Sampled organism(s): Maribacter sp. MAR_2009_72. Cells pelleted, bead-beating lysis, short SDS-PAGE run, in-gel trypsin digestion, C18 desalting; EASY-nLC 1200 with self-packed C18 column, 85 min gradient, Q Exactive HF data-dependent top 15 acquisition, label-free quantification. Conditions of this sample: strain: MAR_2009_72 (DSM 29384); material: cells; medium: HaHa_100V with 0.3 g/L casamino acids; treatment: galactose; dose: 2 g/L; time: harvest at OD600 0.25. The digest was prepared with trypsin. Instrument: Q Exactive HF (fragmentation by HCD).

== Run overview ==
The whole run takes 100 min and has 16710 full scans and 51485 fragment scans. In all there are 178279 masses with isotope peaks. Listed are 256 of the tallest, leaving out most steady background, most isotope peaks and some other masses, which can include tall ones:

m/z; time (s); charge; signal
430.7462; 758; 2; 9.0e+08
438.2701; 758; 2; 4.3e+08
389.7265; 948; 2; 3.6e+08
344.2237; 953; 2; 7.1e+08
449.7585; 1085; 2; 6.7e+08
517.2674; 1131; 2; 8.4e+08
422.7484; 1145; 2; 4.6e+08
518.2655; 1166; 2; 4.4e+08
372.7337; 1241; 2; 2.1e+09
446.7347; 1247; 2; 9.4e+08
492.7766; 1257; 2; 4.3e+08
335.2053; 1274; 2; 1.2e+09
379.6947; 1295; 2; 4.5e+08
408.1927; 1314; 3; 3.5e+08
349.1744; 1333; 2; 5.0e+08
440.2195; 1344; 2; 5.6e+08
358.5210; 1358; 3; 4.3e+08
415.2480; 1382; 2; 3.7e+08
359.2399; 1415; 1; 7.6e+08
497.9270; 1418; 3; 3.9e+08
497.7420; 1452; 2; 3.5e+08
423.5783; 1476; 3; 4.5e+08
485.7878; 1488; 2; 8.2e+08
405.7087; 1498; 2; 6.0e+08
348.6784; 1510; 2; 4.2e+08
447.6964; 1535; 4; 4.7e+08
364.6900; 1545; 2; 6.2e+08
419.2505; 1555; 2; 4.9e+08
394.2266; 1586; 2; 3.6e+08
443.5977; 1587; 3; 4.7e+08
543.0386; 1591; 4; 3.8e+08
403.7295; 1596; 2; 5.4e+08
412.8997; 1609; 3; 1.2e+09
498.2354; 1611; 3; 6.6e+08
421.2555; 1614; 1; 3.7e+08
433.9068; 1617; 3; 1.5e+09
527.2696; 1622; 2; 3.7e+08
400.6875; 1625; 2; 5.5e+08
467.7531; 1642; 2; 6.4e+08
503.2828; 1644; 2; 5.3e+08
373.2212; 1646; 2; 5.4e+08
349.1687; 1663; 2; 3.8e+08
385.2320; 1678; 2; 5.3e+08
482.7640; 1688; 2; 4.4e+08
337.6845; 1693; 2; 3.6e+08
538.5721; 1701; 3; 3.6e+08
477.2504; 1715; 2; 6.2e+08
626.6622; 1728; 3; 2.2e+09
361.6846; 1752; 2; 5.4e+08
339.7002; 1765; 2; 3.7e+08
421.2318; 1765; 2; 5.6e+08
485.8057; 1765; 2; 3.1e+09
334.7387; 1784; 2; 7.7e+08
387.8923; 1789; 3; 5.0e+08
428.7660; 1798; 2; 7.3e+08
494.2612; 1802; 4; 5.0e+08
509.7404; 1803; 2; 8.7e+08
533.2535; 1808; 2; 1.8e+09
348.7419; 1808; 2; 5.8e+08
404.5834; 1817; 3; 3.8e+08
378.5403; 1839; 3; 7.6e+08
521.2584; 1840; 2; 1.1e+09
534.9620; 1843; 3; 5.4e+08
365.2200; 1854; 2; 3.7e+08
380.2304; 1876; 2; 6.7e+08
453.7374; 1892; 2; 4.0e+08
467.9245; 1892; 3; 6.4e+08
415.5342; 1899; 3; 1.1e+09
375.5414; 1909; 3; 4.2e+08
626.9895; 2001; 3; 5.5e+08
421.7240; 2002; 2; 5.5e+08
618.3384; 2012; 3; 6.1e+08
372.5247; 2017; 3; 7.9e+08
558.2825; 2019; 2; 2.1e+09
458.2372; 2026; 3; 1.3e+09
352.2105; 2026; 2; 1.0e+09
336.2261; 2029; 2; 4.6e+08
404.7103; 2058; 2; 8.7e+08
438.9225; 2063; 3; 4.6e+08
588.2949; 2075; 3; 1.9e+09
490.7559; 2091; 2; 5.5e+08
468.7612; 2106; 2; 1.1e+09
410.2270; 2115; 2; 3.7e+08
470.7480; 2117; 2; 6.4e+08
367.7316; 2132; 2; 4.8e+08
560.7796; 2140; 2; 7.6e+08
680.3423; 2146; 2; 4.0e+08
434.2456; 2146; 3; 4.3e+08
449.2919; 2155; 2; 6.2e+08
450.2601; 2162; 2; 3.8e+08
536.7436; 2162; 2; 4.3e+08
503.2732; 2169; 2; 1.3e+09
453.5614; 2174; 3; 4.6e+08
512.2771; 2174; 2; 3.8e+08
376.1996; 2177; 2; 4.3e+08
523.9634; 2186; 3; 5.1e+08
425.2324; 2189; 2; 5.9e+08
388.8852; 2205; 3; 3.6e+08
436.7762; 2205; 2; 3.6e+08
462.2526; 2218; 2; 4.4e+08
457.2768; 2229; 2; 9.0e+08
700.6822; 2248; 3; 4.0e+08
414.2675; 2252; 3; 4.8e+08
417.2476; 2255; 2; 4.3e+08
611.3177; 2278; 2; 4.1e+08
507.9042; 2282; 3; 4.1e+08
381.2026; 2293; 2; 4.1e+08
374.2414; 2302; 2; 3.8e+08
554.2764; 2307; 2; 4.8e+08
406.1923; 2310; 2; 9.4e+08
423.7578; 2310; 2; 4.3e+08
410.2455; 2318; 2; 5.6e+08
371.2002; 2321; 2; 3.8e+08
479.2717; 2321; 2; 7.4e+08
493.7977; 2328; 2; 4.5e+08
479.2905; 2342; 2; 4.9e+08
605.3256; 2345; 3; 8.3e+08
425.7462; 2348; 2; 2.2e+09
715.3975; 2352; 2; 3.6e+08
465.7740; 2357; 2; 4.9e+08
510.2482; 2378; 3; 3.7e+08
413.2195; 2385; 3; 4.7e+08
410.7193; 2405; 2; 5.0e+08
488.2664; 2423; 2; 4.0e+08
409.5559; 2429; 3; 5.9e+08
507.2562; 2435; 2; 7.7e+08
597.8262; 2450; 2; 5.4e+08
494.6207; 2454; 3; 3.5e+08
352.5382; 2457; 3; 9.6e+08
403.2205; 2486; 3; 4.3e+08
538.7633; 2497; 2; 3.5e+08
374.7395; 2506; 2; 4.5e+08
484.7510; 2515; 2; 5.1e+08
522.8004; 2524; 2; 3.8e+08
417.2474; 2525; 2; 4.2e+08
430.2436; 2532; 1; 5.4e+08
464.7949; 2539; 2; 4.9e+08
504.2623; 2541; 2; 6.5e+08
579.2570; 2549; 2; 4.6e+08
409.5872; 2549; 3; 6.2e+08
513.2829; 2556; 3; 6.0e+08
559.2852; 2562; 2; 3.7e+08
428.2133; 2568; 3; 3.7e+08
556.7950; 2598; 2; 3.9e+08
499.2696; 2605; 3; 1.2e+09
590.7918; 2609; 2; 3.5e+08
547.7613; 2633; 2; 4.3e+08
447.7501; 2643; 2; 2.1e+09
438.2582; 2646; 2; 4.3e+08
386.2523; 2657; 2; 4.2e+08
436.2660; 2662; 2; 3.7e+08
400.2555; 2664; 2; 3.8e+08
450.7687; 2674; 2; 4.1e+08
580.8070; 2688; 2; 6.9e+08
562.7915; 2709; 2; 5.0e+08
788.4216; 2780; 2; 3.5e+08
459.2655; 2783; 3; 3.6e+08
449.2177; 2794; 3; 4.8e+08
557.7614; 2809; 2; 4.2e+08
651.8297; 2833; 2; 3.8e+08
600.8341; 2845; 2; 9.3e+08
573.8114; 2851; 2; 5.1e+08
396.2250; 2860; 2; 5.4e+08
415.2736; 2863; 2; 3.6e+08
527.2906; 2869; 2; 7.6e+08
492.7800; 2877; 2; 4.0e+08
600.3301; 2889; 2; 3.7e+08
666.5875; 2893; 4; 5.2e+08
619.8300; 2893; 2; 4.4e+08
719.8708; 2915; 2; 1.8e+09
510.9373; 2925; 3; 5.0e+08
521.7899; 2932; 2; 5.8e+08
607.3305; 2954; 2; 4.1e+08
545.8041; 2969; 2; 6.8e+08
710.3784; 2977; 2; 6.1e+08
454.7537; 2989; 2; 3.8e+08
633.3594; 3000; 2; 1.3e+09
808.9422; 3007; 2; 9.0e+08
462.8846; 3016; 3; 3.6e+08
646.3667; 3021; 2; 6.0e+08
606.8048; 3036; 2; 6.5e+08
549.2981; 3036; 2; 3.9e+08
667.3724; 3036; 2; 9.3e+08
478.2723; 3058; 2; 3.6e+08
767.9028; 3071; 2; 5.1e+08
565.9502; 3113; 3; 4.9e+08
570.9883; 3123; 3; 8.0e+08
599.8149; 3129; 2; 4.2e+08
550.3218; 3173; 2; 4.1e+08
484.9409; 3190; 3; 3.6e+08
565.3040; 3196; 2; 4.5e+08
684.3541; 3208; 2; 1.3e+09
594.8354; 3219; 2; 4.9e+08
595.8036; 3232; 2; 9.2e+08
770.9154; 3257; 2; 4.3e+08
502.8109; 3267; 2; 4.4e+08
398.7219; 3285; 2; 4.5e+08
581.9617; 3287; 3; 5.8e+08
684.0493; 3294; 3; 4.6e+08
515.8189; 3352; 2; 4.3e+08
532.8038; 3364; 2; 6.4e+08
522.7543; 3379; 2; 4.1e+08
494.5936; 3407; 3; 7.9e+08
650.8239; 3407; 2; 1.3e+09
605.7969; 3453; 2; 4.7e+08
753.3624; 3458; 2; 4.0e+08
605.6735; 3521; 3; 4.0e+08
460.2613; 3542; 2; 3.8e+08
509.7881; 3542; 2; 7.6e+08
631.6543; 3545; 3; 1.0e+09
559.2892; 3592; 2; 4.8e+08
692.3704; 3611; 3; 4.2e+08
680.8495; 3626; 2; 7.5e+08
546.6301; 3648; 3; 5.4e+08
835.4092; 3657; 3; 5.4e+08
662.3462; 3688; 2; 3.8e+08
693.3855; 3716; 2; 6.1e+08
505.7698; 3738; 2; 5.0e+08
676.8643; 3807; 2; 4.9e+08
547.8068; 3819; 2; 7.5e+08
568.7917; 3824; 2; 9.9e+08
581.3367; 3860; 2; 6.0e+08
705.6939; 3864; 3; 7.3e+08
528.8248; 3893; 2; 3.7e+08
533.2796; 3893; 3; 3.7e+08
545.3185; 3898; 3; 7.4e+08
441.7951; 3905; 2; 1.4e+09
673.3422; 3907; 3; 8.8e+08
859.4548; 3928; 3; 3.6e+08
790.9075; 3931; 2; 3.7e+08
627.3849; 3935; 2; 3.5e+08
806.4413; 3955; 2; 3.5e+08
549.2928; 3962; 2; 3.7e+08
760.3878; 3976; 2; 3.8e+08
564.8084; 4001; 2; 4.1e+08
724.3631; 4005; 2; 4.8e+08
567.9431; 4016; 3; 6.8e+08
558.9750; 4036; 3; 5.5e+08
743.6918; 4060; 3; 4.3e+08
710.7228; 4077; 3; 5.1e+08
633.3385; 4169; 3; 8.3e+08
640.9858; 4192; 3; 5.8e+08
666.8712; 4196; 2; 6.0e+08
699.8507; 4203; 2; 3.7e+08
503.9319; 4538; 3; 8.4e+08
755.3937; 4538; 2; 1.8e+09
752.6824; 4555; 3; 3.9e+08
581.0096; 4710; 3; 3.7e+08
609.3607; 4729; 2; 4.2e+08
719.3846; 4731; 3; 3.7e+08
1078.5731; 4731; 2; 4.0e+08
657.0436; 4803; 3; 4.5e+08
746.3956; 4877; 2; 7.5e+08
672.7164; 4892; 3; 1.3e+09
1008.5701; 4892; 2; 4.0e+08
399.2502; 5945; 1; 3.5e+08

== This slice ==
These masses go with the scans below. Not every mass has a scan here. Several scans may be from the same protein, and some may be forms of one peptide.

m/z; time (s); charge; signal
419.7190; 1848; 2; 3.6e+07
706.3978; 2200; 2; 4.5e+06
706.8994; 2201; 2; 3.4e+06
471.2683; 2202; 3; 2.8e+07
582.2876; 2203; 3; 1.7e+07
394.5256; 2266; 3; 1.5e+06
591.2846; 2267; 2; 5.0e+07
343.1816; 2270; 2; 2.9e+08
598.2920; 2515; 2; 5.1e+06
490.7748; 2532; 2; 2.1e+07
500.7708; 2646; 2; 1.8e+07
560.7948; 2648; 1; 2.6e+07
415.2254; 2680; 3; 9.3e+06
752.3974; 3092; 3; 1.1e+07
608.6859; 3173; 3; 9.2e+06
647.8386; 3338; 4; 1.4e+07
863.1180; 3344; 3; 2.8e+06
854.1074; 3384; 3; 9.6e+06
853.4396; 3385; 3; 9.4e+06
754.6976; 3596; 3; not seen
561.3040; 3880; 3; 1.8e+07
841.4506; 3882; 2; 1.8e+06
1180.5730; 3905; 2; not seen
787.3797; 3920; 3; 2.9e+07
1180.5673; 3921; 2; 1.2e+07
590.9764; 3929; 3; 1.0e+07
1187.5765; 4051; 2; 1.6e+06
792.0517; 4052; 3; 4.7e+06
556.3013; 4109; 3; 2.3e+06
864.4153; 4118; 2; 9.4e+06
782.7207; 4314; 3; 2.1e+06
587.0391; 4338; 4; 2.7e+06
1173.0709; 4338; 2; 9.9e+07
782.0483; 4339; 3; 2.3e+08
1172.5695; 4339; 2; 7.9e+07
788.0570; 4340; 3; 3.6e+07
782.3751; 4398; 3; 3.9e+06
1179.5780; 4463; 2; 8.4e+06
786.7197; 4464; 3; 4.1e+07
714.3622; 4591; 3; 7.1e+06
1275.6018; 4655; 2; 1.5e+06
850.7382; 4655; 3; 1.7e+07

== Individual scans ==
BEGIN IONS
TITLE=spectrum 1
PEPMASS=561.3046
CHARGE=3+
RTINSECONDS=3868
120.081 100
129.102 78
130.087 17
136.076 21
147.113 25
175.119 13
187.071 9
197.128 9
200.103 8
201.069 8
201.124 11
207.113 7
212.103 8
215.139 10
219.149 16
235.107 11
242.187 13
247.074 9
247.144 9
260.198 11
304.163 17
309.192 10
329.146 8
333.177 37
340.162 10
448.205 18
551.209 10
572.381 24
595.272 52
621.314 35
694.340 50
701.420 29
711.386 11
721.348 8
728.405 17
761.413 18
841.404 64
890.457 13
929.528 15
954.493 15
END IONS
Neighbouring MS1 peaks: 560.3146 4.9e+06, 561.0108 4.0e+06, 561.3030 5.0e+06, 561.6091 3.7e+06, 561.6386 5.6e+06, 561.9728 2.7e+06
Peak annotations:
y1+ 147.113
y3+ 333.177
y4+ 448.205
y5+ 595.272
y6+ 694.340
y7+ 841.404
y8+ 954.493
b2+ 242.187
b6+ 728.405
y1-H2O+ 129.102
y1-NH3+ 130.087
b6-NH3+ 711.386
GE internal 187.071
PN internal 212.103
FV-CO internal 219.149
FV internal 247.144
PNQ internal 340.162
imm F 120.081
Assignment: LKFPNQLFVFDGEK
Est. probability: 99%

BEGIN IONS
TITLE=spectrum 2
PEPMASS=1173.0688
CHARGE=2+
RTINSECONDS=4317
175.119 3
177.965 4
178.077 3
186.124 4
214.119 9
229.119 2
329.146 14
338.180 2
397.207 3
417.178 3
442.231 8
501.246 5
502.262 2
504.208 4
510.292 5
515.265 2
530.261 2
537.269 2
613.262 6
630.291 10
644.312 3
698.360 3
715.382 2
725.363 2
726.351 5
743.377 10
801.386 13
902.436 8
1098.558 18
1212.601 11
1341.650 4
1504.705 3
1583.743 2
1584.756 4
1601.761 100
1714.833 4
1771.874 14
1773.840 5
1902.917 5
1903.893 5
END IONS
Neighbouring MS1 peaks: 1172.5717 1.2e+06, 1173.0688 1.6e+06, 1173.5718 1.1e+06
Peak annotations:
y1+ 175.119
y2+ 338.180
y3+ 501.246
y7+ 801.386
y8+ 902.436
y10+ 1098.558
y11+ 1212.601
y12+ 1341.650
y13+ 1504.705
y14+ 1601.761
y15+ 1714.833
y16+ 1771.874
y17+ 1902.917
b2+ 214.119
b3+ 329.146
b4+ 442.231
b6+ 630.291
b7+ 743.377
b6-NH3+ 613.262
b7-H2O+ 725.363
b7-NH3+ 726.351
b15-NH3+ 1583.743
a2+ 186.124
a7+ 715.382
DL internal 229.119
DLMG internal 417.178
PYEN internal 504.208
b15-NH3+ 13C 1584.756
Assignment: NVDLMGLPYENPVTGGSVYYR picked at isotope +1
Est. probability: 99%

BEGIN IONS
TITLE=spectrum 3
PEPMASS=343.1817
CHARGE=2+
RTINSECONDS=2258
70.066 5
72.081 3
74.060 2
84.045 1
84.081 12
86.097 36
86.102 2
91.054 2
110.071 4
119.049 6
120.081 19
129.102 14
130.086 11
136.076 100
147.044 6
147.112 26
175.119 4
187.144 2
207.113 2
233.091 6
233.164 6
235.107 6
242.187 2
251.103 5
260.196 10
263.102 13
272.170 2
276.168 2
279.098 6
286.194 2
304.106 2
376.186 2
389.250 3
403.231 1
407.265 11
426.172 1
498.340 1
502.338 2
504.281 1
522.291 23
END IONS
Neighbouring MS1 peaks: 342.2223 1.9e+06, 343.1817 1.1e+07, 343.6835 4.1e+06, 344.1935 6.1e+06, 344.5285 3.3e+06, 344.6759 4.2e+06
Peak annotations: no assignments
Assignment: no reliable match

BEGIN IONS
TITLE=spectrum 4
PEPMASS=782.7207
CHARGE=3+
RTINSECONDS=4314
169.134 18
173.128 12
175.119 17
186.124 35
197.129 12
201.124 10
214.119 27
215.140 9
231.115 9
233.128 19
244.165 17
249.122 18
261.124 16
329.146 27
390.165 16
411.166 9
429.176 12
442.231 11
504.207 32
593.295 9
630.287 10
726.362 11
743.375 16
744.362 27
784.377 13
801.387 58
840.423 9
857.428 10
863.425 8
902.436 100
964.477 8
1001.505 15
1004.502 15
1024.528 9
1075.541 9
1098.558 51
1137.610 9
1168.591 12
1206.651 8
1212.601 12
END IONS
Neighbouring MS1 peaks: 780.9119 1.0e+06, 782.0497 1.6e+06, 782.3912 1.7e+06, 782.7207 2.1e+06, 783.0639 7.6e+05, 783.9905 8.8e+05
Peak annotations:
y1+ 175.119
y6+ 744.362
y7+ 801.387
y8+ 902.436
y9+ 1001.505
y10+ 1098.558
y11+ 1212.601
b2+ 214.119
b3+ 329.146
b4+ 442.231
b6+ 630.287
b7+ 743.375
b8+ 840.423
a2+ 186.124
PV-CO internal 169.134
VT-CO internal 173.128
PV internal 197.129
VT internal 201.124
PY-CO internal 233.128
PY internal 261.124
PYE internal 390.165
PYEN internal 504.207
Assignment: NVDLMGLPYENPVTGGSVYYR picked at isotope +2
Est. probability: 99%

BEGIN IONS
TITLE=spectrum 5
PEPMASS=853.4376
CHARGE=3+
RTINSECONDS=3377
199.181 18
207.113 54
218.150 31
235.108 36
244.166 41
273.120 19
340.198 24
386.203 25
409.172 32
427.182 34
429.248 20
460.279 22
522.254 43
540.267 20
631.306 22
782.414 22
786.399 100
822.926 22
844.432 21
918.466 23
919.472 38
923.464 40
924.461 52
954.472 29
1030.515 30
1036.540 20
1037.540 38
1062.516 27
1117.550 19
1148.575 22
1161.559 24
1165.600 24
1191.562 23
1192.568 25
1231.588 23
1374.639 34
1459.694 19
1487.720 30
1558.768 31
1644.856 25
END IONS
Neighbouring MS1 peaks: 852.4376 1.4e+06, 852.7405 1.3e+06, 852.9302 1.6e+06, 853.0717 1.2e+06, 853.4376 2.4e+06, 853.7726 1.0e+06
Peak annotations:
y8+ 954.472
y9+ 1117.550
y10+ 1231.588
y12+ 1459.694
y18++ 1030.515
b4+ 386.203
Assignment: LSNALGVTTNKDINYSTLDEYVK
Est. probability: 90%

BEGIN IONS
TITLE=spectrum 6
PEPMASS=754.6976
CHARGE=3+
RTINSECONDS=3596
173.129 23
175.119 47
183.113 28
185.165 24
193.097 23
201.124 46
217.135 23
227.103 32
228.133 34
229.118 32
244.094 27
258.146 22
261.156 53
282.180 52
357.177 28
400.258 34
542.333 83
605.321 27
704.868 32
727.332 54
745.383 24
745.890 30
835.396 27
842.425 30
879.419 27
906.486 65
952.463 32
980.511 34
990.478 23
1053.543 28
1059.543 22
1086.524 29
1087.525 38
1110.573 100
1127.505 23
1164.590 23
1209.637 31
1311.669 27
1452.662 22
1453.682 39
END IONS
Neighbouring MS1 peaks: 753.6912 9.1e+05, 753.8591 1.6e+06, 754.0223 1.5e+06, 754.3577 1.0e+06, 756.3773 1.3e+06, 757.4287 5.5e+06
Peak annotations: no assignments
Assignment: no confident match

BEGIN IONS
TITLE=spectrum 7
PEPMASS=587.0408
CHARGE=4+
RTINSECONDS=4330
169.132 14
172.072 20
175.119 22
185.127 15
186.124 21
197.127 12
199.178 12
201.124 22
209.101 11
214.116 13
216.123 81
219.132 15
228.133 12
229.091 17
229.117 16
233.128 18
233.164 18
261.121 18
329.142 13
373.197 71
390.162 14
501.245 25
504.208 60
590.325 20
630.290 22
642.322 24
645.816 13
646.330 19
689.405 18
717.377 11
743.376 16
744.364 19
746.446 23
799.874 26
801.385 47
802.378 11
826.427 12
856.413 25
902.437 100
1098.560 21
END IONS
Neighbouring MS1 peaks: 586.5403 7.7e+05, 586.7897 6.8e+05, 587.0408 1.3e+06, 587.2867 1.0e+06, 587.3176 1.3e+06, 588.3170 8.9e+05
Peak annotations:
y1+ 175.119
y3+ 501.245
y6+ 744.364
y7+ 801.385
y8+ 902.437
y10+ 1098.560
b2+ 214.116
b3+ 329.142
b6+ 630.290
b7+ 743.376
a2+ 186.124
PYEN internal 504.208
Assignment: NVDLMGLPYENPVTGGSVYYR picked at isotope +1
Est. probability: 95%

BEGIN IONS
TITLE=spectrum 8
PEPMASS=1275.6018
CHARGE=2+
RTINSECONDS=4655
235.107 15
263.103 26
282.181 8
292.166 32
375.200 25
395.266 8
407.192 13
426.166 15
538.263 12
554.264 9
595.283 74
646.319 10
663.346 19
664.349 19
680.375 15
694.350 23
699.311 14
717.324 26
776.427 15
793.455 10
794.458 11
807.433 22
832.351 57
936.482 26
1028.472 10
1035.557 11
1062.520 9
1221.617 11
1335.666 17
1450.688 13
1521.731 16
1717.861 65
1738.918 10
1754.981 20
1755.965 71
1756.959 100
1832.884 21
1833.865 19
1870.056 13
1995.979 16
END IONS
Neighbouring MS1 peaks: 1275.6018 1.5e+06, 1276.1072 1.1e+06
Peak annotations:
y4+ 375.200
y5+ 538.263
y6+ 595.283
y7+ 694.350
y8+ 807.433
y9+ 936.482
y10+ 1035.557
y11+ 1221.617
y12+ 1335.666
y13+ 1450.688
y14+ 1521.731
y16+ 1717.861
y17+ 1832.884
y18+ 1995.979
y19++ 1062.520
b2+ 263.103
b3+ 426.166
b4+ 554.264
b5+ 717.324
b6+ 832.351
b8+ 1028.472
b5-H2O+ 699.311
a2+ 235.107
YK internal 292.166
KYD internal 407.192
Assignment: DFYKYDPVADNWVELVGYGGNK picked at isotope +1
Est. probability: 99%

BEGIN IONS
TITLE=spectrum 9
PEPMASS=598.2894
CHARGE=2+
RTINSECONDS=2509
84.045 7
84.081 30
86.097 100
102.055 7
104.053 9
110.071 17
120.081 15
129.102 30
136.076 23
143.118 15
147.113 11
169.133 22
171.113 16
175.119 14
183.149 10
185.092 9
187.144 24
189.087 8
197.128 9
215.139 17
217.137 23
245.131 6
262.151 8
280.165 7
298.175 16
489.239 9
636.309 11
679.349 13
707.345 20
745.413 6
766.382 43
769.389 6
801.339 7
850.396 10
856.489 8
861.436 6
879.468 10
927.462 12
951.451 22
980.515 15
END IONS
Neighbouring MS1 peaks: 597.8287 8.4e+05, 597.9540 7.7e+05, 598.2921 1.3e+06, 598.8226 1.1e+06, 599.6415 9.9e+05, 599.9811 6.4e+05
Peak annotations:
y1+ 175.119
y5+ 636.309
y7+ 850.396
y8+ 951.451
b2+ 245.131
b4+ 489.239
b6+ 707.345
a2+ 217.137
a6+ 679.349
imm E-H2O 84.045
imm L/I 86.097
imm E 102.055
imm M 104.053
imm F 120.081
Assignment: IMTE[+14.0157]AFGEQR
Est. probability: 90%

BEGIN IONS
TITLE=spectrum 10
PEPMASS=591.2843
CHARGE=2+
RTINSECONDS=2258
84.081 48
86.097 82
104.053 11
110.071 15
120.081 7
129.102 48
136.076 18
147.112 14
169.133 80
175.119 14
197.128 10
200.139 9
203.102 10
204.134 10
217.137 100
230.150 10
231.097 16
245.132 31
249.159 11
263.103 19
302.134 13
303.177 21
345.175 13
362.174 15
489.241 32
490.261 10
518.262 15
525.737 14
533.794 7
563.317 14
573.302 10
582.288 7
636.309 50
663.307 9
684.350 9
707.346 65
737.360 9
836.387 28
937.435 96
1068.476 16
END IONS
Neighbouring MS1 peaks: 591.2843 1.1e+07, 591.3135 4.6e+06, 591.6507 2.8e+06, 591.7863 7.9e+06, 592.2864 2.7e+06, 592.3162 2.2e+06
Compared with scan 9, this peptide measures about 14.01 Da lighter. Shared peaks include scan 9's b2+, y1+ and y5+. Shifted by that mass: that scan's y7+ to 836.387, y8+ to 937.435.
Peak annotations:
y1+ 175.119
y2+ 303.177
y4+ 489.241
y5+ 636.309
y6+ 707.346
y7+ 836.387
y8+ 937.435
y9+ 1068.476
b2+ 245.132
y6-H2O++ 345.175
y9-H2O++ 525.737
a2+ 217.137
TE-CO internal 203.102
TE internal 231.097
TEA internal 302.134
imm L/I 86.097
imm M 104.053
imm F 120.081
Assignment: IMTEAFGEQR
Est. probability: 99%

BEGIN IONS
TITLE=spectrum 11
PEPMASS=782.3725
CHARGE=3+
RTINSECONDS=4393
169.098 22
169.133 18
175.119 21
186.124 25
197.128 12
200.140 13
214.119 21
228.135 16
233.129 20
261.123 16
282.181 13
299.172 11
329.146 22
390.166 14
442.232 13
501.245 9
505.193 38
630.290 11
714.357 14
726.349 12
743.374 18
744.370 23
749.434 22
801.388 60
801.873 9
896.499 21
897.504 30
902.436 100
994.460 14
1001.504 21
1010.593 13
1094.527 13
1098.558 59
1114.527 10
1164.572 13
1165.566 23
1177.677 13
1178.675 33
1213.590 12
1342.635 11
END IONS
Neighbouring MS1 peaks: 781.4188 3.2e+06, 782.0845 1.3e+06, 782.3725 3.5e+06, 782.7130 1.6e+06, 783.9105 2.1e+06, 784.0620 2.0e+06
Peak annotations:
y1+ 175.119
y3+ 501.245
y6+ 744.370
y7+ 801.388
y8+ 902.436
y9+ 1001.504
y10+ 1098.558
y11+ 1213.590
y12+ 1342.635
y14++ 801.873
b2+ 214.119
b3+ 329.146
b4+ 442.232
b6+ 630.290
b7+ 743.374
b7-NH3+ 726.349
b10-H2O+ 1114.527
a2+ 186.124
PV-CO internal 169.133
PV internal 197.128
PY-CO internal 233.129
PY internal 261.123
PYE internal 390.166
PYEN[+0.9840] internal 505.193
Assignment: NVDLMGLPYEN[+0.9840]PVTGGSVYYR
Est. probability: 99%

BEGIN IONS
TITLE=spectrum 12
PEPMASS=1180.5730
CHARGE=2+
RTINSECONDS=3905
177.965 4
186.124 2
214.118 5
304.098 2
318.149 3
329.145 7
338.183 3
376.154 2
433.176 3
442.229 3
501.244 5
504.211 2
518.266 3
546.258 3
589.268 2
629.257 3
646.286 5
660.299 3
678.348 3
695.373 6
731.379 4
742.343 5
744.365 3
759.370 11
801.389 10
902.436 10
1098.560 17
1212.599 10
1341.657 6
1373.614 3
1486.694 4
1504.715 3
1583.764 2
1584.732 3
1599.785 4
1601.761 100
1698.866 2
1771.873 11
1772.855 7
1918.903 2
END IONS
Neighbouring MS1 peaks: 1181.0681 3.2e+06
Compared with scan 11, the neutral mass is about 15.04 Da heavier. Recurring here: that scan's b2+, b3+, b4+, y3+, y6+, y7+, y8+ and y10+.
Peak annotations:
y2+ 338.183
y3+ 501.244
y6+ 744.365
y7+ 801.389
y8+ 902.436
y10+ 1098.560
y11+ 1212.599
y13+ 1504.715
y14+ 1601.761
y16+ 1771.873
y17+ 1918.903
b2+ 214.118
b3+ 329.145
b4+ 442.229
b5+ 589.268
b6+ 646.286
b7+ 759.370
y13-H2O+ 1486.694
y14-NH3+ 1584.732
b6-NH3+ 629.257
b7-CH4SO+ 695.373
b7-NH3+ 742.343
a2+ 186.124
a7+ 731.379
LM[+15.9949]G internal 318.149
DLM[+15.9949] internal 376.154
DLM[+15.9949]G internal 433.176
PYEN internal 504.211
Assignment: NVDLM[+15.9949]GLPYENPVTGGSVYYR
Est. probability: 90%

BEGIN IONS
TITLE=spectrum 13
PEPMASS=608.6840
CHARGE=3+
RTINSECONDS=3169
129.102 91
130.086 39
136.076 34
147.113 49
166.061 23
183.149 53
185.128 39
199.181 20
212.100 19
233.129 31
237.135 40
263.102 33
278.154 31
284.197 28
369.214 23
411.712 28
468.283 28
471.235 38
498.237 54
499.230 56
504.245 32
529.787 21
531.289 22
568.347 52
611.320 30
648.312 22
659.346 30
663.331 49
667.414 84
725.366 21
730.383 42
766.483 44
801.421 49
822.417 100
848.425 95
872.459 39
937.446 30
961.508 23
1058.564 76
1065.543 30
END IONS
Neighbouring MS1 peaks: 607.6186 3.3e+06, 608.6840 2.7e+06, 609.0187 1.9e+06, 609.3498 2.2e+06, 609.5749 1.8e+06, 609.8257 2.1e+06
Peak annotations:
y1+ 147.113
y5+ 648.312
y7+ 848.425
y8+ 961.508
y9+ 1058.564
y9++ 529.787
b6+ 568.347
b7+ 667.414
b8+ 766.483
y1-H2O+ 129.102
y1-NH3+ 130.086
ALV internal 284.197
PSAL internal 369.214
PSALV internal 468.283
Assignment: KAPSALVVPISINNSWK
Est. probability: 90%

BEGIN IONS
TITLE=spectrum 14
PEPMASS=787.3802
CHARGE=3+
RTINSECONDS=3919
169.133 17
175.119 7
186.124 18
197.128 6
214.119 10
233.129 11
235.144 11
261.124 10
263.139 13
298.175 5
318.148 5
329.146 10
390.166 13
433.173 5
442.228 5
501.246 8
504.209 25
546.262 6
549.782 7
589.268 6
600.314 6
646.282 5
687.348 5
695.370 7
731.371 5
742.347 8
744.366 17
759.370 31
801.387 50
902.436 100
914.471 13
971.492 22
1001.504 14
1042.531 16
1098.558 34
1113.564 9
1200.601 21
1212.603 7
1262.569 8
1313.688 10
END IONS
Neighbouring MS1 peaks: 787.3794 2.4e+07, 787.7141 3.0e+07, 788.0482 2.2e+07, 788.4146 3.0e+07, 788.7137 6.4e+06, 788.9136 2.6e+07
Same neutral mass as scan 12, at another charge and at about the same time. The peaks in common include that scan's b6+, b7+, y3+, y6+, y7+, y8+, y10+ and y11+.
Peak annotations:
y1+ 175.119
y3+ 501.246
y4+ 600.314
y5+ 687.348
y6+ 744.366
y7+ 801.387
y8+ 902.436
y9+ 1001.504
y10+ 1098.558
y10++ 549.782
y11+ 1212.603
b2+ 214.119
b3+ 329.146
b4+ 442.228
b5+ 589.268
b6+ 646.282
b7+ 759.370
b11+ 1262.569
b7-CH4SO+ 695.370
b7-NH3+ 742.347
a2+ 186.124
a7+ 731.371
PV-CO internal 169.133
PV internal 197.128
PY-CO internal 233.129
VY-CO internal 235.144
PY internal 261.124
VY internal 263.139
PVT internal 298.175
LM[+15.9949]G internal 318.148
PYE internal 390.166
DLM[+15.9949]G internal 433.173
PYEN internal 504.209
Assignment: NVDLM[+15.9949]GLPYENPVTGGSVYYR
Est. probability: 99%

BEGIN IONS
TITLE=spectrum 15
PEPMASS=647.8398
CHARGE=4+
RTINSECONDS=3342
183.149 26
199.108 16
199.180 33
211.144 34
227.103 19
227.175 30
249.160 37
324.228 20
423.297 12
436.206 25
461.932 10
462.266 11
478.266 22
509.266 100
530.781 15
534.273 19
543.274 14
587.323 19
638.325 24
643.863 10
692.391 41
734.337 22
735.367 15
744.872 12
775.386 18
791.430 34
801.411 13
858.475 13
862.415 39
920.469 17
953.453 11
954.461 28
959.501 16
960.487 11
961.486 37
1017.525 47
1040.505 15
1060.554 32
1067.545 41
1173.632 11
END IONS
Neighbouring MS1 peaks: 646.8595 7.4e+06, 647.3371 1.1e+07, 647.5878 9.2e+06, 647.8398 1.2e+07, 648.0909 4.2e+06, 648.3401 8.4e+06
Peak annotations:
y6+ 638.325
y7+ 775.386
y8+ 862.415
y9+ 961.486
y10+ 1060.554
y10++ 530.781
y11+ 1173.632
y11++ 587.323
y12++ 643.863
y13++ 692.391
y13+++ 461.932
b10+ 1040.505
PLI internal 324.228
PLIV internal 423.297
y13+++ 13C 462.266
Assignment: NAKPLTDQGN[+0.9840]YPLIVVSHGYVGSR picked at isotope +2
Est. probability: 50%
Could also be: N[+0.9840]AKPLTDQGNYPLIVVSHGYVGSR picked at isotope +2 30%; NAKPLTDQ[+0.9840]GNYPLIVVSHGYVGSR picked at isotope +2 10%

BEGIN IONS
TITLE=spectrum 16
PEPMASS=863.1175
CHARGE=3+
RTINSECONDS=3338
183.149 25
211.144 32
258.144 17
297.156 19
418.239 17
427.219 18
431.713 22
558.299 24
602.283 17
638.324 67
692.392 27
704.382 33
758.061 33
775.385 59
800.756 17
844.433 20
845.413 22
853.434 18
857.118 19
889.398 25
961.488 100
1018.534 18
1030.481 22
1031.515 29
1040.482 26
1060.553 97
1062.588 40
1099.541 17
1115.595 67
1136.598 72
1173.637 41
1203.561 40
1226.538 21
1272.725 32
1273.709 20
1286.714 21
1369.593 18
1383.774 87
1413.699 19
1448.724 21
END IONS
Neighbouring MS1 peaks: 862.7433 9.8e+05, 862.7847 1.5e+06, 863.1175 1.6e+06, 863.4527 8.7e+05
Peak annotations:
y4+ 418.239
y6+ 638.324
y7+ 775.385
y8++ 431.713
y9+ 961.488
y10+ 1060.553
y11+ 1173.637
y12+ 1286.714
y13+ 1383.774
y13++ 692.392
y19++ 1031.515
y21++ 1136.598
y21+++ 758.061
y22+++ 800.756
b11+ 1203.561
b11++ 602.283
b13+ 1413.699
b3-H2O+ 297.156
parent-NH3+++ 857.118
PL-CO internal 183.149
PL internal 211.144
PLTD internal 427.219
Assignment: N[+0.9840]AKPLTDQGNYPLIVVSHGYVGSR picked at isotope +1
Est. probability: 90%

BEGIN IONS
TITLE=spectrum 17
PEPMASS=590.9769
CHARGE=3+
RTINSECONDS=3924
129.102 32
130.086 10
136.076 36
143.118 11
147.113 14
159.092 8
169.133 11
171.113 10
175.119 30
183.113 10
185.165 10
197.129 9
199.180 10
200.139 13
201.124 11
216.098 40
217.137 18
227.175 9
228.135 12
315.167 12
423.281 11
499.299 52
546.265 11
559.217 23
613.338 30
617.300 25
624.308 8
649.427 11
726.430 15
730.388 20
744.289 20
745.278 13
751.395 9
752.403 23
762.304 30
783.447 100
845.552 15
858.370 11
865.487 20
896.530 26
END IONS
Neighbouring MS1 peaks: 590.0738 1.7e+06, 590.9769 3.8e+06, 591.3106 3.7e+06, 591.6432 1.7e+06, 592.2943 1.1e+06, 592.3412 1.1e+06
Peak annotations:
y1+ 175.119
y4+ 499.299
y5+ 613.338
y6+ 726.430
y7+ 783.447
y8+ 896.530
b7+ 762.304
b5-NH3+ 559.217
b7-H2O+ 744.289
b7-NH3+ 745.278
b8-NH3+ 858.370
IG-CO internal 143.118
IG internal 171.113
II-CO internal 199.180
LN-CO internal 200.139
II internal 227.175
LN internal 228.135
Assignment: QFDNAADIIGLNPNIR
Est. probability: 90%

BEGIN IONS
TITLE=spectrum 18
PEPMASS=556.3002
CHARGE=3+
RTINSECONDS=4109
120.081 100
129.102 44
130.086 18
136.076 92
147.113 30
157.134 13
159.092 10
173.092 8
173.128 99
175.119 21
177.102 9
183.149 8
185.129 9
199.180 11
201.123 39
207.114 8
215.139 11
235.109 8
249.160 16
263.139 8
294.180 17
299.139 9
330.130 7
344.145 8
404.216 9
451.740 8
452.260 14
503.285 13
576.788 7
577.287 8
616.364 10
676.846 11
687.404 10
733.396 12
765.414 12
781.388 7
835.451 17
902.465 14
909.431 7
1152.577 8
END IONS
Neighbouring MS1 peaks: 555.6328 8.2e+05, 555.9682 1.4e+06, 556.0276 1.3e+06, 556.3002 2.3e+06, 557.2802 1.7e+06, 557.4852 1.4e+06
Peak annotations:
y1+ 147.113
y2+ 294.180
y7+ 765.414
y8+ 902.465
y8++ 451.740
y10+ 1152.577
y10++ 576.788
y12++ 676.846
b2+ 201.123
y1-H2O+ 129.102
y1-NH3+ 130.086
a2+ 173.128
AL-CO internal 157.134
AL internal 185.129
imm F 120.081
imm Y 136.076
y10++ 13C 577.287
Assignment: SILSISYHEASALFK picked at isotope +1
Est. probability: 99%

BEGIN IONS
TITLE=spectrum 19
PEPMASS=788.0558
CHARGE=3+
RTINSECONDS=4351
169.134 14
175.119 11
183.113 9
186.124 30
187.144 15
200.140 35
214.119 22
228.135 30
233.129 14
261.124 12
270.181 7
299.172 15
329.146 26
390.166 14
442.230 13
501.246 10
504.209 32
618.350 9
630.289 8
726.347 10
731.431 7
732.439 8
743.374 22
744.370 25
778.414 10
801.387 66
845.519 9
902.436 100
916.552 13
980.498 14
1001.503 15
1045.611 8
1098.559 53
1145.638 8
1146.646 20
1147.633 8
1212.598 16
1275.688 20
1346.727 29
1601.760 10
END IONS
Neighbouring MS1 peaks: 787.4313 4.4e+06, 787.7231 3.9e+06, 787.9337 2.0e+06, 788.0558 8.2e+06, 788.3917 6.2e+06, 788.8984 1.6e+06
Peak annotations:
y1+ 175.119
y3+ 501.246
y6+ 744.370
y7+ 801.387
y8+ 902.436
y9+ 1001.503
y10+ 1098.559
y11+ 1212.598
y14+ 1601.760
b2+ 214.119
b3+ 329.146
b4+ 442.230
a2+ 186.124
LM[+15.9949] internal 261.124
PYE internal 390.166
PYEN internal 504.209
Assignment: NVDLM[+15.9949]GLPYENPVTGGSVYYR picked at isotope +2
Est. probability: 85%
Could also be: anything else 15%

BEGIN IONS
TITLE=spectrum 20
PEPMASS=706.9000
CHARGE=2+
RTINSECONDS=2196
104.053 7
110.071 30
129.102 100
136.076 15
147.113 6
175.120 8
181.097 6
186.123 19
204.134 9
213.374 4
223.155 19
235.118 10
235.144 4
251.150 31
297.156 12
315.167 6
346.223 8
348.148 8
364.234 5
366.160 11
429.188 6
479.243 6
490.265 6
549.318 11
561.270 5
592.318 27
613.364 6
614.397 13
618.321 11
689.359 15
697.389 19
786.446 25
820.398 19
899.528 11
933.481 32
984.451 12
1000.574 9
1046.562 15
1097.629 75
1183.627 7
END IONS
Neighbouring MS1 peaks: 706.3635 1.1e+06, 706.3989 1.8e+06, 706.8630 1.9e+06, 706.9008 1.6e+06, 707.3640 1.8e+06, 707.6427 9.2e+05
Peak annotations:
y1+ 175.120
y5+ 614.397
y7+ 786.446
y8+ 899.528
y9+ 1000.574
y10+ 1097.629
y10++ 549.318
y11++ 613.364
b3+ 315.167
b3-H2O+ 297.156
parent-H2O++ 697.389
Assignment: EGKPTIGDNVIIR picked at isotope +1
Est. probability: 99%

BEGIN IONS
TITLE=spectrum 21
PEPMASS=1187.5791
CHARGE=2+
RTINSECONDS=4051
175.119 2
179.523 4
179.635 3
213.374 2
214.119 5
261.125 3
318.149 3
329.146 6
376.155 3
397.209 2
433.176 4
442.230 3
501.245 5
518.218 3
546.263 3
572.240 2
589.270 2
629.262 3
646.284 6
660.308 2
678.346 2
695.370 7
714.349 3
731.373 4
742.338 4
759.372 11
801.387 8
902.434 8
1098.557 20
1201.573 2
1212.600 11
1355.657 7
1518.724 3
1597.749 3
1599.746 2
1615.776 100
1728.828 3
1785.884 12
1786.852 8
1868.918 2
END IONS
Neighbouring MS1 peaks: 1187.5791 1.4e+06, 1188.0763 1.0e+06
Against scan 12, the neutral mass is about 14.01 Da heavier. The peaks in common include scan 12's b5+, b6+, b7+, y3+, y7+, y8+, y10+ and y11+. Moved by the same mass: scan 12's y13+ to 1518.724, y14+ to 1615.776, y16+ to 1785.884.
Peak annotations:
y1+ 175.119
y3+ 501.245
y7+ 801.387
y8+ 902.434
y10+ 1098.557
y11+ 1212.600
y12+ 1355.657
y13+ 1518.724
y14+ 1615.776
y16+ 1785.884
b2+ 214.119
b3+ 329.146
b4+ 442.230
b5+ 589.270
b6+ 646.284
b7+ 759.372
y14-H2O+ 1597.749
y17-CH4SO+ 1868.918
b5-NH3+ 572.240
b6-NH3+ 629.262
b7-CH4SO+ 695.370
b7-NH3+ 742.338
a7+ 731.373
LM[+15.9949] internal 261.125
LM[+15.9949]G internal 318.149
DLM[+15.9949] internal 376.155
DLM[+15.9949]G internal 433.176
PYE[+14.0157]NPV internal 714.349
Assignment: NVDLM[+15.9949]GLPYE[+14.0157]NPVTGGSVYYR
Est. probability: 90%

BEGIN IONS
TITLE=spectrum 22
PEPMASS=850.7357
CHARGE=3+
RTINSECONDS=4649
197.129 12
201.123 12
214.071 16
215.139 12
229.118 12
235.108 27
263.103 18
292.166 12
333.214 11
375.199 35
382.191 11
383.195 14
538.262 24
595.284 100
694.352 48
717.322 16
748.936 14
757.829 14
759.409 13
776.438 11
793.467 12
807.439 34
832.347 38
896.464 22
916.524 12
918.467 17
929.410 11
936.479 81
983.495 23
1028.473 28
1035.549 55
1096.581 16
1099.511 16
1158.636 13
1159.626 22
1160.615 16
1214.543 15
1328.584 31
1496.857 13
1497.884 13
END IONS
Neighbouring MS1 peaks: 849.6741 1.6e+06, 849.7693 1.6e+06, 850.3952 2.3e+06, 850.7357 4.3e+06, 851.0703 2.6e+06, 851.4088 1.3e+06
Peak annotations:
y4+ 375.199
y5+ 538.262
y6+ 595.284
y7+ 694.352
y8+ 807.439
y9+ 936.479
y10+ 1035.549
b2+ 263.103
b5+ 717.322
b6+ 832.347
b7+ 929.410
b8+ 1028.473
b9+ 1099.511
b10+ 1214.543
b11+ 1328.584
b12++ 757.829
y9-H2O+ 918.467
a2+ 235.108
PV internal 197.129
VE-CO internal 201.123
VE internal 229.118
YK internal 292.166
DPVA internal 383.195
Assignment: DFYKYDPVADNWVELVGYGGNK picked at isotope +1
Est. probability: 99%

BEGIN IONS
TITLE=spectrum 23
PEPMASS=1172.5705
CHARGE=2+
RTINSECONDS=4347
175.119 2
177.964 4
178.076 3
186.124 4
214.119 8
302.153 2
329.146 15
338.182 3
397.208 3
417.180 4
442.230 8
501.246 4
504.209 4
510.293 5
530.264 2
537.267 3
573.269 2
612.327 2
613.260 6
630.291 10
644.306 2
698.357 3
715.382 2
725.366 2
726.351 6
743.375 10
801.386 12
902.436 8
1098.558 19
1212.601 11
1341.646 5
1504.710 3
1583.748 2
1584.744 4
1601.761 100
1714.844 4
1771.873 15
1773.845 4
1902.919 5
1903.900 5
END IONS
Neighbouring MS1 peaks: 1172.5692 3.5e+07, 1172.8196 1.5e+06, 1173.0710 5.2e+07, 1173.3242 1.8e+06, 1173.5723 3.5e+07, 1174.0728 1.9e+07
Compared with scan 11, this peptide measures about 0.97 Da lighter. Shared peaks include scan 11's b4+, b6+, b7+, y1+, y3+, y7+, y8+ and y10+. Moved by the same mass: that scan's y11+ to 1212.601, y12+ to 1341.646.
Peak annotations:
y1+ 175.119
y2+ 338.182
y3+ 501.246
y7+ 801.386
y8+ 902.436
y10+ 1098.558
y11+ 1212.601
y12+ 1341.646
y13+ 1504.710
y14+ 1601.761
y15+ 1714.844
y16+ 1771.873
y17+ 1902.919
b2+ 214.119
b3+ 329.146
b4+ 442.230
b5+ 573.269
b6+ 630.291
b7+ 743.375
y14-NH3+ 1584.744
b6-NH3+ 613.260
b7-H2O+ 725.366
b7-NH3+ 726.351
b15-NH3+ 1583.748
a2+ 186.124
a7+ 715.382
LMG internal 302.153
DLMG internal 417.180
PYEN internal 504.209
Assignment: NVDLMGLPYENPVTGGSVYYR
Est. probability: 99%

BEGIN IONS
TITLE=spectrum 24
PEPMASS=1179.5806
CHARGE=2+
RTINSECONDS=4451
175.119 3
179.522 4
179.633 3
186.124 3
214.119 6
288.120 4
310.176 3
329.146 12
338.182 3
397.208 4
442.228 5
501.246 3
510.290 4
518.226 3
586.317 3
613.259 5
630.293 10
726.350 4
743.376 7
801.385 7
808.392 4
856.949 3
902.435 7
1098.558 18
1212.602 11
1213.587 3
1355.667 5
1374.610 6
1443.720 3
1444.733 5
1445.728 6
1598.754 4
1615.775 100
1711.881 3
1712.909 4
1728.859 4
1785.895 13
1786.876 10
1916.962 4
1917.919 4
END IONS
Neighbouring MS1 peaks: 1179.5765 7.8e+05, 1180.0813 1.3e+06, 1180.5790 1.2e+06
Compared with scan 23, this peptide measures about 14.02 Da heavier. Recurring here: scan 23's b7+, y1+, y2+, y3+, y7+, y8+, y10+ and y11+. Moved by the same mass: that scan's y12+ to 1355.667, y14+ to 1615.775, y15+ to 1728.859, y16+ to 1785.895.
Peak annotations:
y1+ 175.119
y2+ 338.182
y3+ 501.246
y7+ 801.385
y8+ 902.435
y10+ 1098.558
y11+ 1212.602
y12+ 1355.667
y14+ 1615.775
y14++ 808.392
y15+ 1728.859
y16+ 1785.895
b2+ 214.119
b3+ 329.146
b4+ 442.228
b6+ 630.293
b7+ 743.376
y14-NH3+ 1598.754
b6-NH3+ 613.259
b7-NH3+ 726.350
a2+ 186.124
PYE[+14.0157]N internal 518.226
Assignment: NVDLMGLPYE[+14.0157]NPVTGGSVYYR
Est. probability: 90%

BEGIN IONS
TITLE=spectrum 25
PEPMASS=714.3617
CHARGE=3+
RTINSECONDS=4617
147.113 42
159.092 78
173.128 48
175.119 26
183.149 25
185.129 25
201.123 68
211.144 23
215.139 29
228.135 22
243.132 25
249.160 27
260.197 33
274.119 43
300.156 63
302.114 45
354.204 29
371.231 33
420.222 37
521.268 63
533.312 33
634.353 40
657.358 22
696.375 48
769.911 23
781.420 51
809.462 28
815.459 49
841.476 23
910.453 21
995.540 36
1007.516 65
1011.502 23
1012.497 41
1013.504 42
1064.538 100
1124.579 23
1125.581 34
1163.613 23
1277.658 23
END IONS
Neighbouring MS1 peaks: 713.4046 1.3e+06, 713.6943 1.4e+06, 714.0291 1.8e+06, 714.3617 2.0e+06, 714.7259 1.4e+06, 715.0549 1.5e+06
Peak annotations: no assignments
Assignment: no peptide assigned
Some peaks fit a peptide that may have been co-isolated: IADIPIEINVGPEFLTGSTR [z=3] - y1+ 175.119, b2+ 185.129, b3+ 300.156, y4+ 420.222, y5+ 521.268, y6+ 634.353, y7+ 781.420, y9+ 1007.516, y10+ 1064.538, y11+ 1163.613

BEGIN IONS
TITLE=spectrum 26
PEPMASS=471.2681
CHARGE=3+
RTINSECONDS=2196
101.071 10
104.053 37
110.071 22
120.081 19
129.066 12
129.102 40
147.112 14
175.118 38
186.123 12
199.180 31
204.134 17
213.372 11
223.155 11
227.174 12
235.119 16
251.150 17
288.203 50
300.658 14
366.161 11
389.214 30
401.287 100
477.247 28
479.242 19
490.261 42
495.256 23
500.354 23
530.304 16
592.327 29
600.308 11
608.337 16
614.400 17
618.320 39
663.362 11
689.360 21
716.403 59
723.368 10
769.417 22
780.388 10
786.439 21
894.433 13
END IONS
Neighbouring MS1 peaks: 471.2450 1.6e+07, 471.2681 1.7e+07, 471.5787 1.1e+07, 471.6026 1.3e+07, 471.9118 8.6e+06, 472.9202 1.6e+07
Peak annotations:
y1+ 175.118
y2+ 288.203
y3+ 401.287
y4+ 500.354
y5+ 614.400
y7+ 786.439
y7-NH3+ 769.417
b5-H2O+ 495.256
b6-H2O+ 608.337
b8-H2O+ 780.388
b9-H2O+ 894.433
Assignment: EGKPTIGDNVIIR
Est. probability: 99%
Probably co-isolated: MPHLLMAGATGQGK [z=3] - y1+ 147.112, y2+ 204.134, b3+ 366.161, y4+ 389.214, b4+ 479.242, y5+ 490.261, b5+ 592.327, y7+ 618.320, y8+ 689.360, b6+ 723.368

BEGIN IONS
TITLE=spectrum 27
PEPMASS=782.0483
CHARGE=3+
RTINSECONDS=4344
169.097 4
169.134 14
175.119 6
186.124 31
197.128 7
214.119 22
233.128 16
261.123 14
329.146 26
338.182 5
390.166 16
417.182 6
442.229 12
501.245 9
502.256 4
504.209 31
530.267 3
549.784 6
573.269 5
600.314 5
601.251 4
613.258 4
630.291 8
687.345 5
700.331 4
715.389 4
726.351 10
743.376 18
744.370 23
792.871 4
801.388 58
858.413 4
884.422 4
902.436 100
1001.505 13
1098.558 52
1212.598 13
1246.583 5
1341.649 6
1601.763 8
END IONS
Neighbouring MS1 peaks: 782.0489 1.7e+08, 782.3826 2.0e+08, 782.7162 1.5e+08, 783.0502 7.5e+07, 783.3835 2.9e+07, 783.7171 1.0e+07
The same neutral mass as scan 23, at another charge and at about the same time. Recurring here: scan 23's y2+, y3+, y7+, y8+, y10+, y11+, y12+ and y14+.
Peak annotations:
y1+ 175.119
y2+ 338.182
y3+ 501.245
y4+ 600.314
y5+ 687.345
y6+ 744.370
y7+ 801.388
y8+ 902.436
y9+ 1001.505
y10+ 1098.558
y10++ 549.784
y11+ 1212.598
y12+ 1341.649
y14+ 1601.763
b2+ 214.119
b3+ 329.146
b4+ 442.229
b5+ 573.269
b6+ 630.291
b7+ 743.376
b11+ 1246.583
y8-H2O+ 884.422
y14-NH3++ 792.871
b7-NH3+ 726.351
a2+ 186.124
PV-CO internal 169.134
PV internal 197.128
PY-CO internal 233.128
PY internal 261.123
PYE internal 390.166
DLMG internal 417.182
PYEN internal 504.209
PYENPV internal 700.331
Assignment: NVDLMGLPYENPVTGGSVYYR
Est. probability: 99%

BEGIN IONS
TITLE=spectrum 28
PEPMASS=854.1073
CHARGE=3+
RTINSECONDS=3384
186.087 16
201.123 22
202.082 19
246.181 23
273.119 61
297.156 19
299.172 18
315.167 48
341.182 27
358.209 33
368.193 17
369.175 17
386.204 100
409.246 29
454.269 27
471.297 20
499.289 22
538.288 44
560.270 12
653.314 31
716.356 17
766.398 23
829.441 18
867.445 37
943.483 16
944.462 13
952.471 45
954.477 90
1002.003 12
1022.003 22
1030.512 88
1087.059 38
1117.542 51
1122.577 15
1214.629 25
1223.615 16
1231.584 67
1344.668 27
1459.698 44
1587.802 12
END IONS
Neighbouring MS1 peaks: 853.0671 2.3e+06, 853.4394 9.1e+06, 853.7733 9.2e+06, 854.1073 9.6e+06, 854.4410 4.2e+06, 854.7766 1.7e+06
Peak annotations:
y2+ 246.181
y3+ 409.246
y4+ 538.288
y5+ 653.314
y6+ 766.398
y7+ 867.445
y8+ 954.477
y9+ 1117.542
y10+ 1231.584
y11+ 1344.668
y12+ 1459.698
y13+ 1587.802
y16++ 952.471
y17++ 1002.003
y18++ 1030.512
y19++ 1087.059
y20++ 1122.577
b2+ 201.123
b3+ 315.167
b4+ 386.204
b5+ 499.289
b12+ 1214.629
y18-NH3++ 1022.003
b3-H2O+ 297.156
b4-H2O+ 368.193
b4-NH3+ 369.175
a4+ 358.209
a5+ 471.297
NA internal 186.087
SN internal 202.082
SNA internal 273.119
NAL internal 299.172
Assignment: LSNALGVTTNKDINYSTLDEYVK picked at isotope +2
Est. probability: 99%

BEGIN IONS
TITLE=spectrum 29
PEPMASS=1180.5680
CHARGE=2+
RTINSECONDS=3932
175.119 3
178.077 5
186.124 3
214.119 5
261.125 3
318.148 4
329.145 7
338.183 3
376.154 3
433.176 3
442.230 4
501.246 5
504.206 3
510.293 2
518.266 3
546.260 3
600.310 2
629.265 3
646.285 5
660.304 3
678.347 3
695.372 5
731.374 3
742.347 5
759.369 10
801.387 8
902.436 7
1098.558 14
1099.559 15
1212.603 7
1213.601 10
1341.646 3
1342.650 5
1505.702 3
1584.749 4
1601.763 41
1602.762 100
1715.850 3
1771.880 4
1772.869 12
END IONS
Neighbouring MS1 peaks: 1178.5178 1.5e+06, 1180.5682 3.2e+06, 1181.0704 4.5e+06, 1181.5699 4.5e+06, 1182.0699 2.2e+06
Same neutral mass as scan 14, at another charge and at about the same time. Shared peaks include that scan's b7+, y1+, y3+, y4+, y7+, y8+, y10+ and y11+.
Peak annotations:
y1+ 175.119
y2+ 338.183
y3+ 501.246
y4+ 600.310
y7+ 801.387
y8+ 902.436
y10+ 1098.558
y11+ 1212.603
y12+ 1341.646
y14+ 1601.763
y16+ 1771.880
b2+ 214.119
b3+ 329.145
b4+ 442.230
b6+ 646.285
b7+ 759.369
y14-NH3+ 1584.749
b6-NH3+ 629.265
b7-CH4SO+ 695.372
b7-NH3+ 742.347
a2+ 186.124
a7+ 731.374
LM[+15.9949] internal 261.125
LM[+15.9949]G internal 318.148
DLM[+15.9949] internal 376.154
DLM[+15.9949]G internal 433.176
PYEN internal 504.206
y10+ 13C 1099.559
y11+ 13C 1213.601
Assignment: NVDLM[+15.9949]GLPYENPVTGGSVYYR
Est. probability: 99%

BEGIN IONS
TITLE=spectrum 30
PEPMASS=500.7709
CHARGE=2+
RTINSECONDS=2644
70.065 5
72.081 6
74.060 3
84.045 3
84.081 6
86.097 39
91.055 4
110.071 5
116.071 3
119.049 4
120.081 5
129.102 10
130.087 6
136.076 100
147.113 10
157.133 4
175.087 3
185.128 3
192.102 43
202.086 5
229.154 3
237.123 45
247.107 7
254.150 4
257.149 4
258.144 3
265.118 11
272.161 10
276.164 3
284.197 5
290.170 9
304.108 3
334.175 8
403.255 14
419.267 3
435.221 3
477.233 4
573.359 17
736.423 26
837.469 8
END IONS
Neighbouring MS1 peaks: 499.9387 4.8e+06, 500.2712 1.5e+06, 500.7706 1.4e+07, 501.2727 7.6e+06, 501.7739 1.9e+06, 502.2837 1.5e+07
Peak annotations:
y1+ 147.113
y6+ 736.423
y7+ 837.469
b2+ 265.118
y1-H2O+ 129.102
y1-NH3+ 130.087
b2-H2O+ 247.107
a2+ 237.123
imm T 74.060
imm E-H2O 84.045
imm K-NH3 84.081
imm L/I 86.097
imm F 120.081
imm Y 136.076
Assignment: YTSIELFK
Est. probability: 45%
Could also be: anything else 55%

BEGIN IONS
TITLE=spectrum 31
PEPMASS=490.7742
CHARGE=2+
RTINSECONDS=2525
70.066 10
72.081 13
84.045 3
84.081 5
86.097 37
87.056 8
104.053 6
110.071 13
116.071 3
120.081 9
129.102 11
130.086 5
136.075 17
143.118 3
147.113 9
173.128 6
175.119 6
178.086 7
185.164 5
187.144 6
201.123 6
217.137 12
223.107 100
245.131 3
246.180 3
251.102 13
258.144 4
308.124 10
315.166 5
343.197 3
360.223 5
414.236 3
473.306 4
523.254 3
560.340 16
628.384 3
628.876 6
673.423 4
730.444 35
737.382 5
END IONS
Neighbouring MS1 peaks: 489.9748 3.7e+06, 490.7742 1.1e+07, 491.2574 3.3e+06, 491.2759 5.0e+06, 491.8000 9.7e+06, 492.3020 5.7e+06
Peak annotations:
y1+ 147.113
y2+ 246.180
y3+ 360.223
y4+ 473.306
y5+ 560.340
y6+ 673.423
y7+ 730.444
b2+ 251.102
b3+ 308.124
y1-H2O+ 129.102
y1-NH3+ 130.086
y3-NH3+ 343.197
a2+ 223.107
LS-CO internal 173.128
LS internal 201.123
GLS internal 258.144
SLN internal 315.166
SLNV internal 414.236
imm V 72.081
imm K-NH3 84.081
imm L/I 86.097
imm N 87.056
imm Y 136.075
Assignment: SYGLSLNVK
Est. probability: 99%

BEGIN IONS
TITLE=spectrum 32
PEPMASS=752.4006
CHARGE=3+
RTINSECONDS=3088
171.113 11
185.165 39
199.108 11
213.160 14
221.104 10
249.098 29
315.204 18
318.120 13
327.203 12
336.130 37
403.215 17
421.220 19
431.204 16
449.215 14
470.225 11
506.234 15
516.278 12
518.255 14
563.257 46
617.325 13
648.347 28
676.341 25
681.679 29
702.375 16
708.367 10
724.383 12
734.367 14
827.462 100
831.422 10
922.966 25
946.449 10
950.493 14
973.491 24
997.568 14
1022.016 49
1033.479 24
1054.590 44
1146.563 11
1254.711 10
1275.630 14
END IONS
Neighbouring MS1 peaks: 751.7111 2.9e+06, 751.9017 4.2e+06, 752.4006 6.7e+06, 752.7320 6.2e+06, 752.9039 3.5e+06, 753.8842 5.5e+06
Peak annotations:
y3+ 315.204
y5+ 516.278
y7+ 702.375
y8+ 831.422
y9+ 946.449
y10+ 1033.479
y11+ 1146.563
y18++ 922.966
y19++ 973.491
y20++ 1022.016
y20+++ 681.679
b2+ 213.160
a2+ 185.165
PTGVD internal 470.225
Assignment: LVPTGVDGIKEISDESVSNPAK
Est. probability: 99%

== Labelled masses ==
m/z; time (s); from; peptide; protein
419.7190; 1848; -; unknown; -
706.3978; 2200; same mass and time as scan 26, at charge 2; EGKPTIGDNVIIR; -
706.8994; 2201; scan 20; EGKPTIGDNVIIR picked at isotope +1; -
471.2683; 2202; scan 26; EGKPTIGDNVIIR; -
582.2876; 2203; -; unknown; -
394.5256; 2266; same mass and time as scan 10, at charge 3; IMTEAFGEQR; -
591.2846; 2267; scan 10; IMTEAFGEQR; -
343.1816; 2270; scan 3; unknown; -
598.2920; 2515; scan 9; IMTE[+14.0157]AFGEQR; -
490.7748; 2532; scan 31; SYGLSLNVK; -
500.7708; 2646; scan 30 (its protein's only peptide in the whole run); YTSIELFK (only a guess); rnz, if the peptide is right (rests on one peptide)
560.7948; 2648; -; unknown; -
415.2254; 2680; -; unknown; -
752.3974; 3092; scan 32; LVPTGVDGIKEISDESVSNPAK; -
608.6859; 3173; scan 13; KAPSALVVPISINNSWK; -
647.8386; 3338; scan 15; NAKPLTDQGN[+0.9840]YPLIVVSHGYVGSR picked at isotope +2 (uncertain); -
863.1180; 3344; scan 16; N[+0.9840]AKPLTDQGNYPLIVVSHGYVGSR picked at isotope +1; -
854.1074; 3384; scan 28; LSNALGVTTNKDINYSTLDEYVK picked at isotope +2; -
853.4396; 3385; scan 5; LSNALGVTTNKDINYSTLDEYVK; -
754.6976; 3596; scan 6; unknown; -
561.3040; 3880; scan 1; LKFPNQLFVFDGEK; -
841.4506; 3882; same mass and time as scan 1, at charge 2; LKFPNQLFVFDGEK; -
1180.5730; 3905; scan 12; NVDLM[+15.9949]GLPYENPVTGGSVYYR; -
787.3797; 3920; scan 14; NVDLM[+15.9949]GLPYENPVTGGSVYYR; -
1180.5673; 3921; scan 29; NVDLM[+15.9949]GLPYENPVTGGSVYYR; -
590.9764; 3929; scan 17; QFDNAADIIGLNPNIR; -
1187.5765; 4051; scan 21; NVDLM[+15.9949]GLPYE[+14.0157]NPVTGGSVYYR; -
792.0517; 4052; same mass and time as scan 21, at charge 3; NVDLM[+15.9949]GLPYE[+14.0157]NPVTGGSVYYR; -
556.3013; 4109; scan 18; SILSISYHEASALFK picked at isotope +1; -
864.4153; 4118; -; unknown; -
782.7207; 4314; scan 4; NVDLMGLPYENPVTGGSVYYR picked at isotope +2; -
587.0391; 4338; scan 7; NVDLMGLPYENPVTGGSVYYR picked at isotope +1; -
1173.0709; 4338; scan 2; NVDLMGLPYENPVTGGSVYYR picked at isotope +1; -
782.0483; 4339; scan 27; NVDLMGLPYENPVTGGSVYYR; -
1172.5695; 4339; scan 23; NVDLMGLPYENPVTGGSVYYR; -
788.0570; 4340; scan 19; NVDLM[+15.9949]GLPYENPVTGGSVYYR picked at isotope +2; -
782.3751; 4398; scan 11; NVDLMGLPYEN[+0.9840]PVTGGSVYYR; -
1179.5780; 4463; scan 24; NVDLMGLPYE[+14.0157]NPVTGGSVYYR; -
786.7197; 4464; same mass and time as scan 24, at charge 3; NVDLMGLPYE[+14.0157]NPVTGGSVYYR; -
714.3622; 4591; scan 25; unknown; -
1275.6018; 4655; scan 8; DFYKYDPVADNWVELVGYGGNK picked at isotope +1; -
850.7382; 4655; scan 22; DFYKYDPVADNWVELVGYGGNK picked at isotope +1; -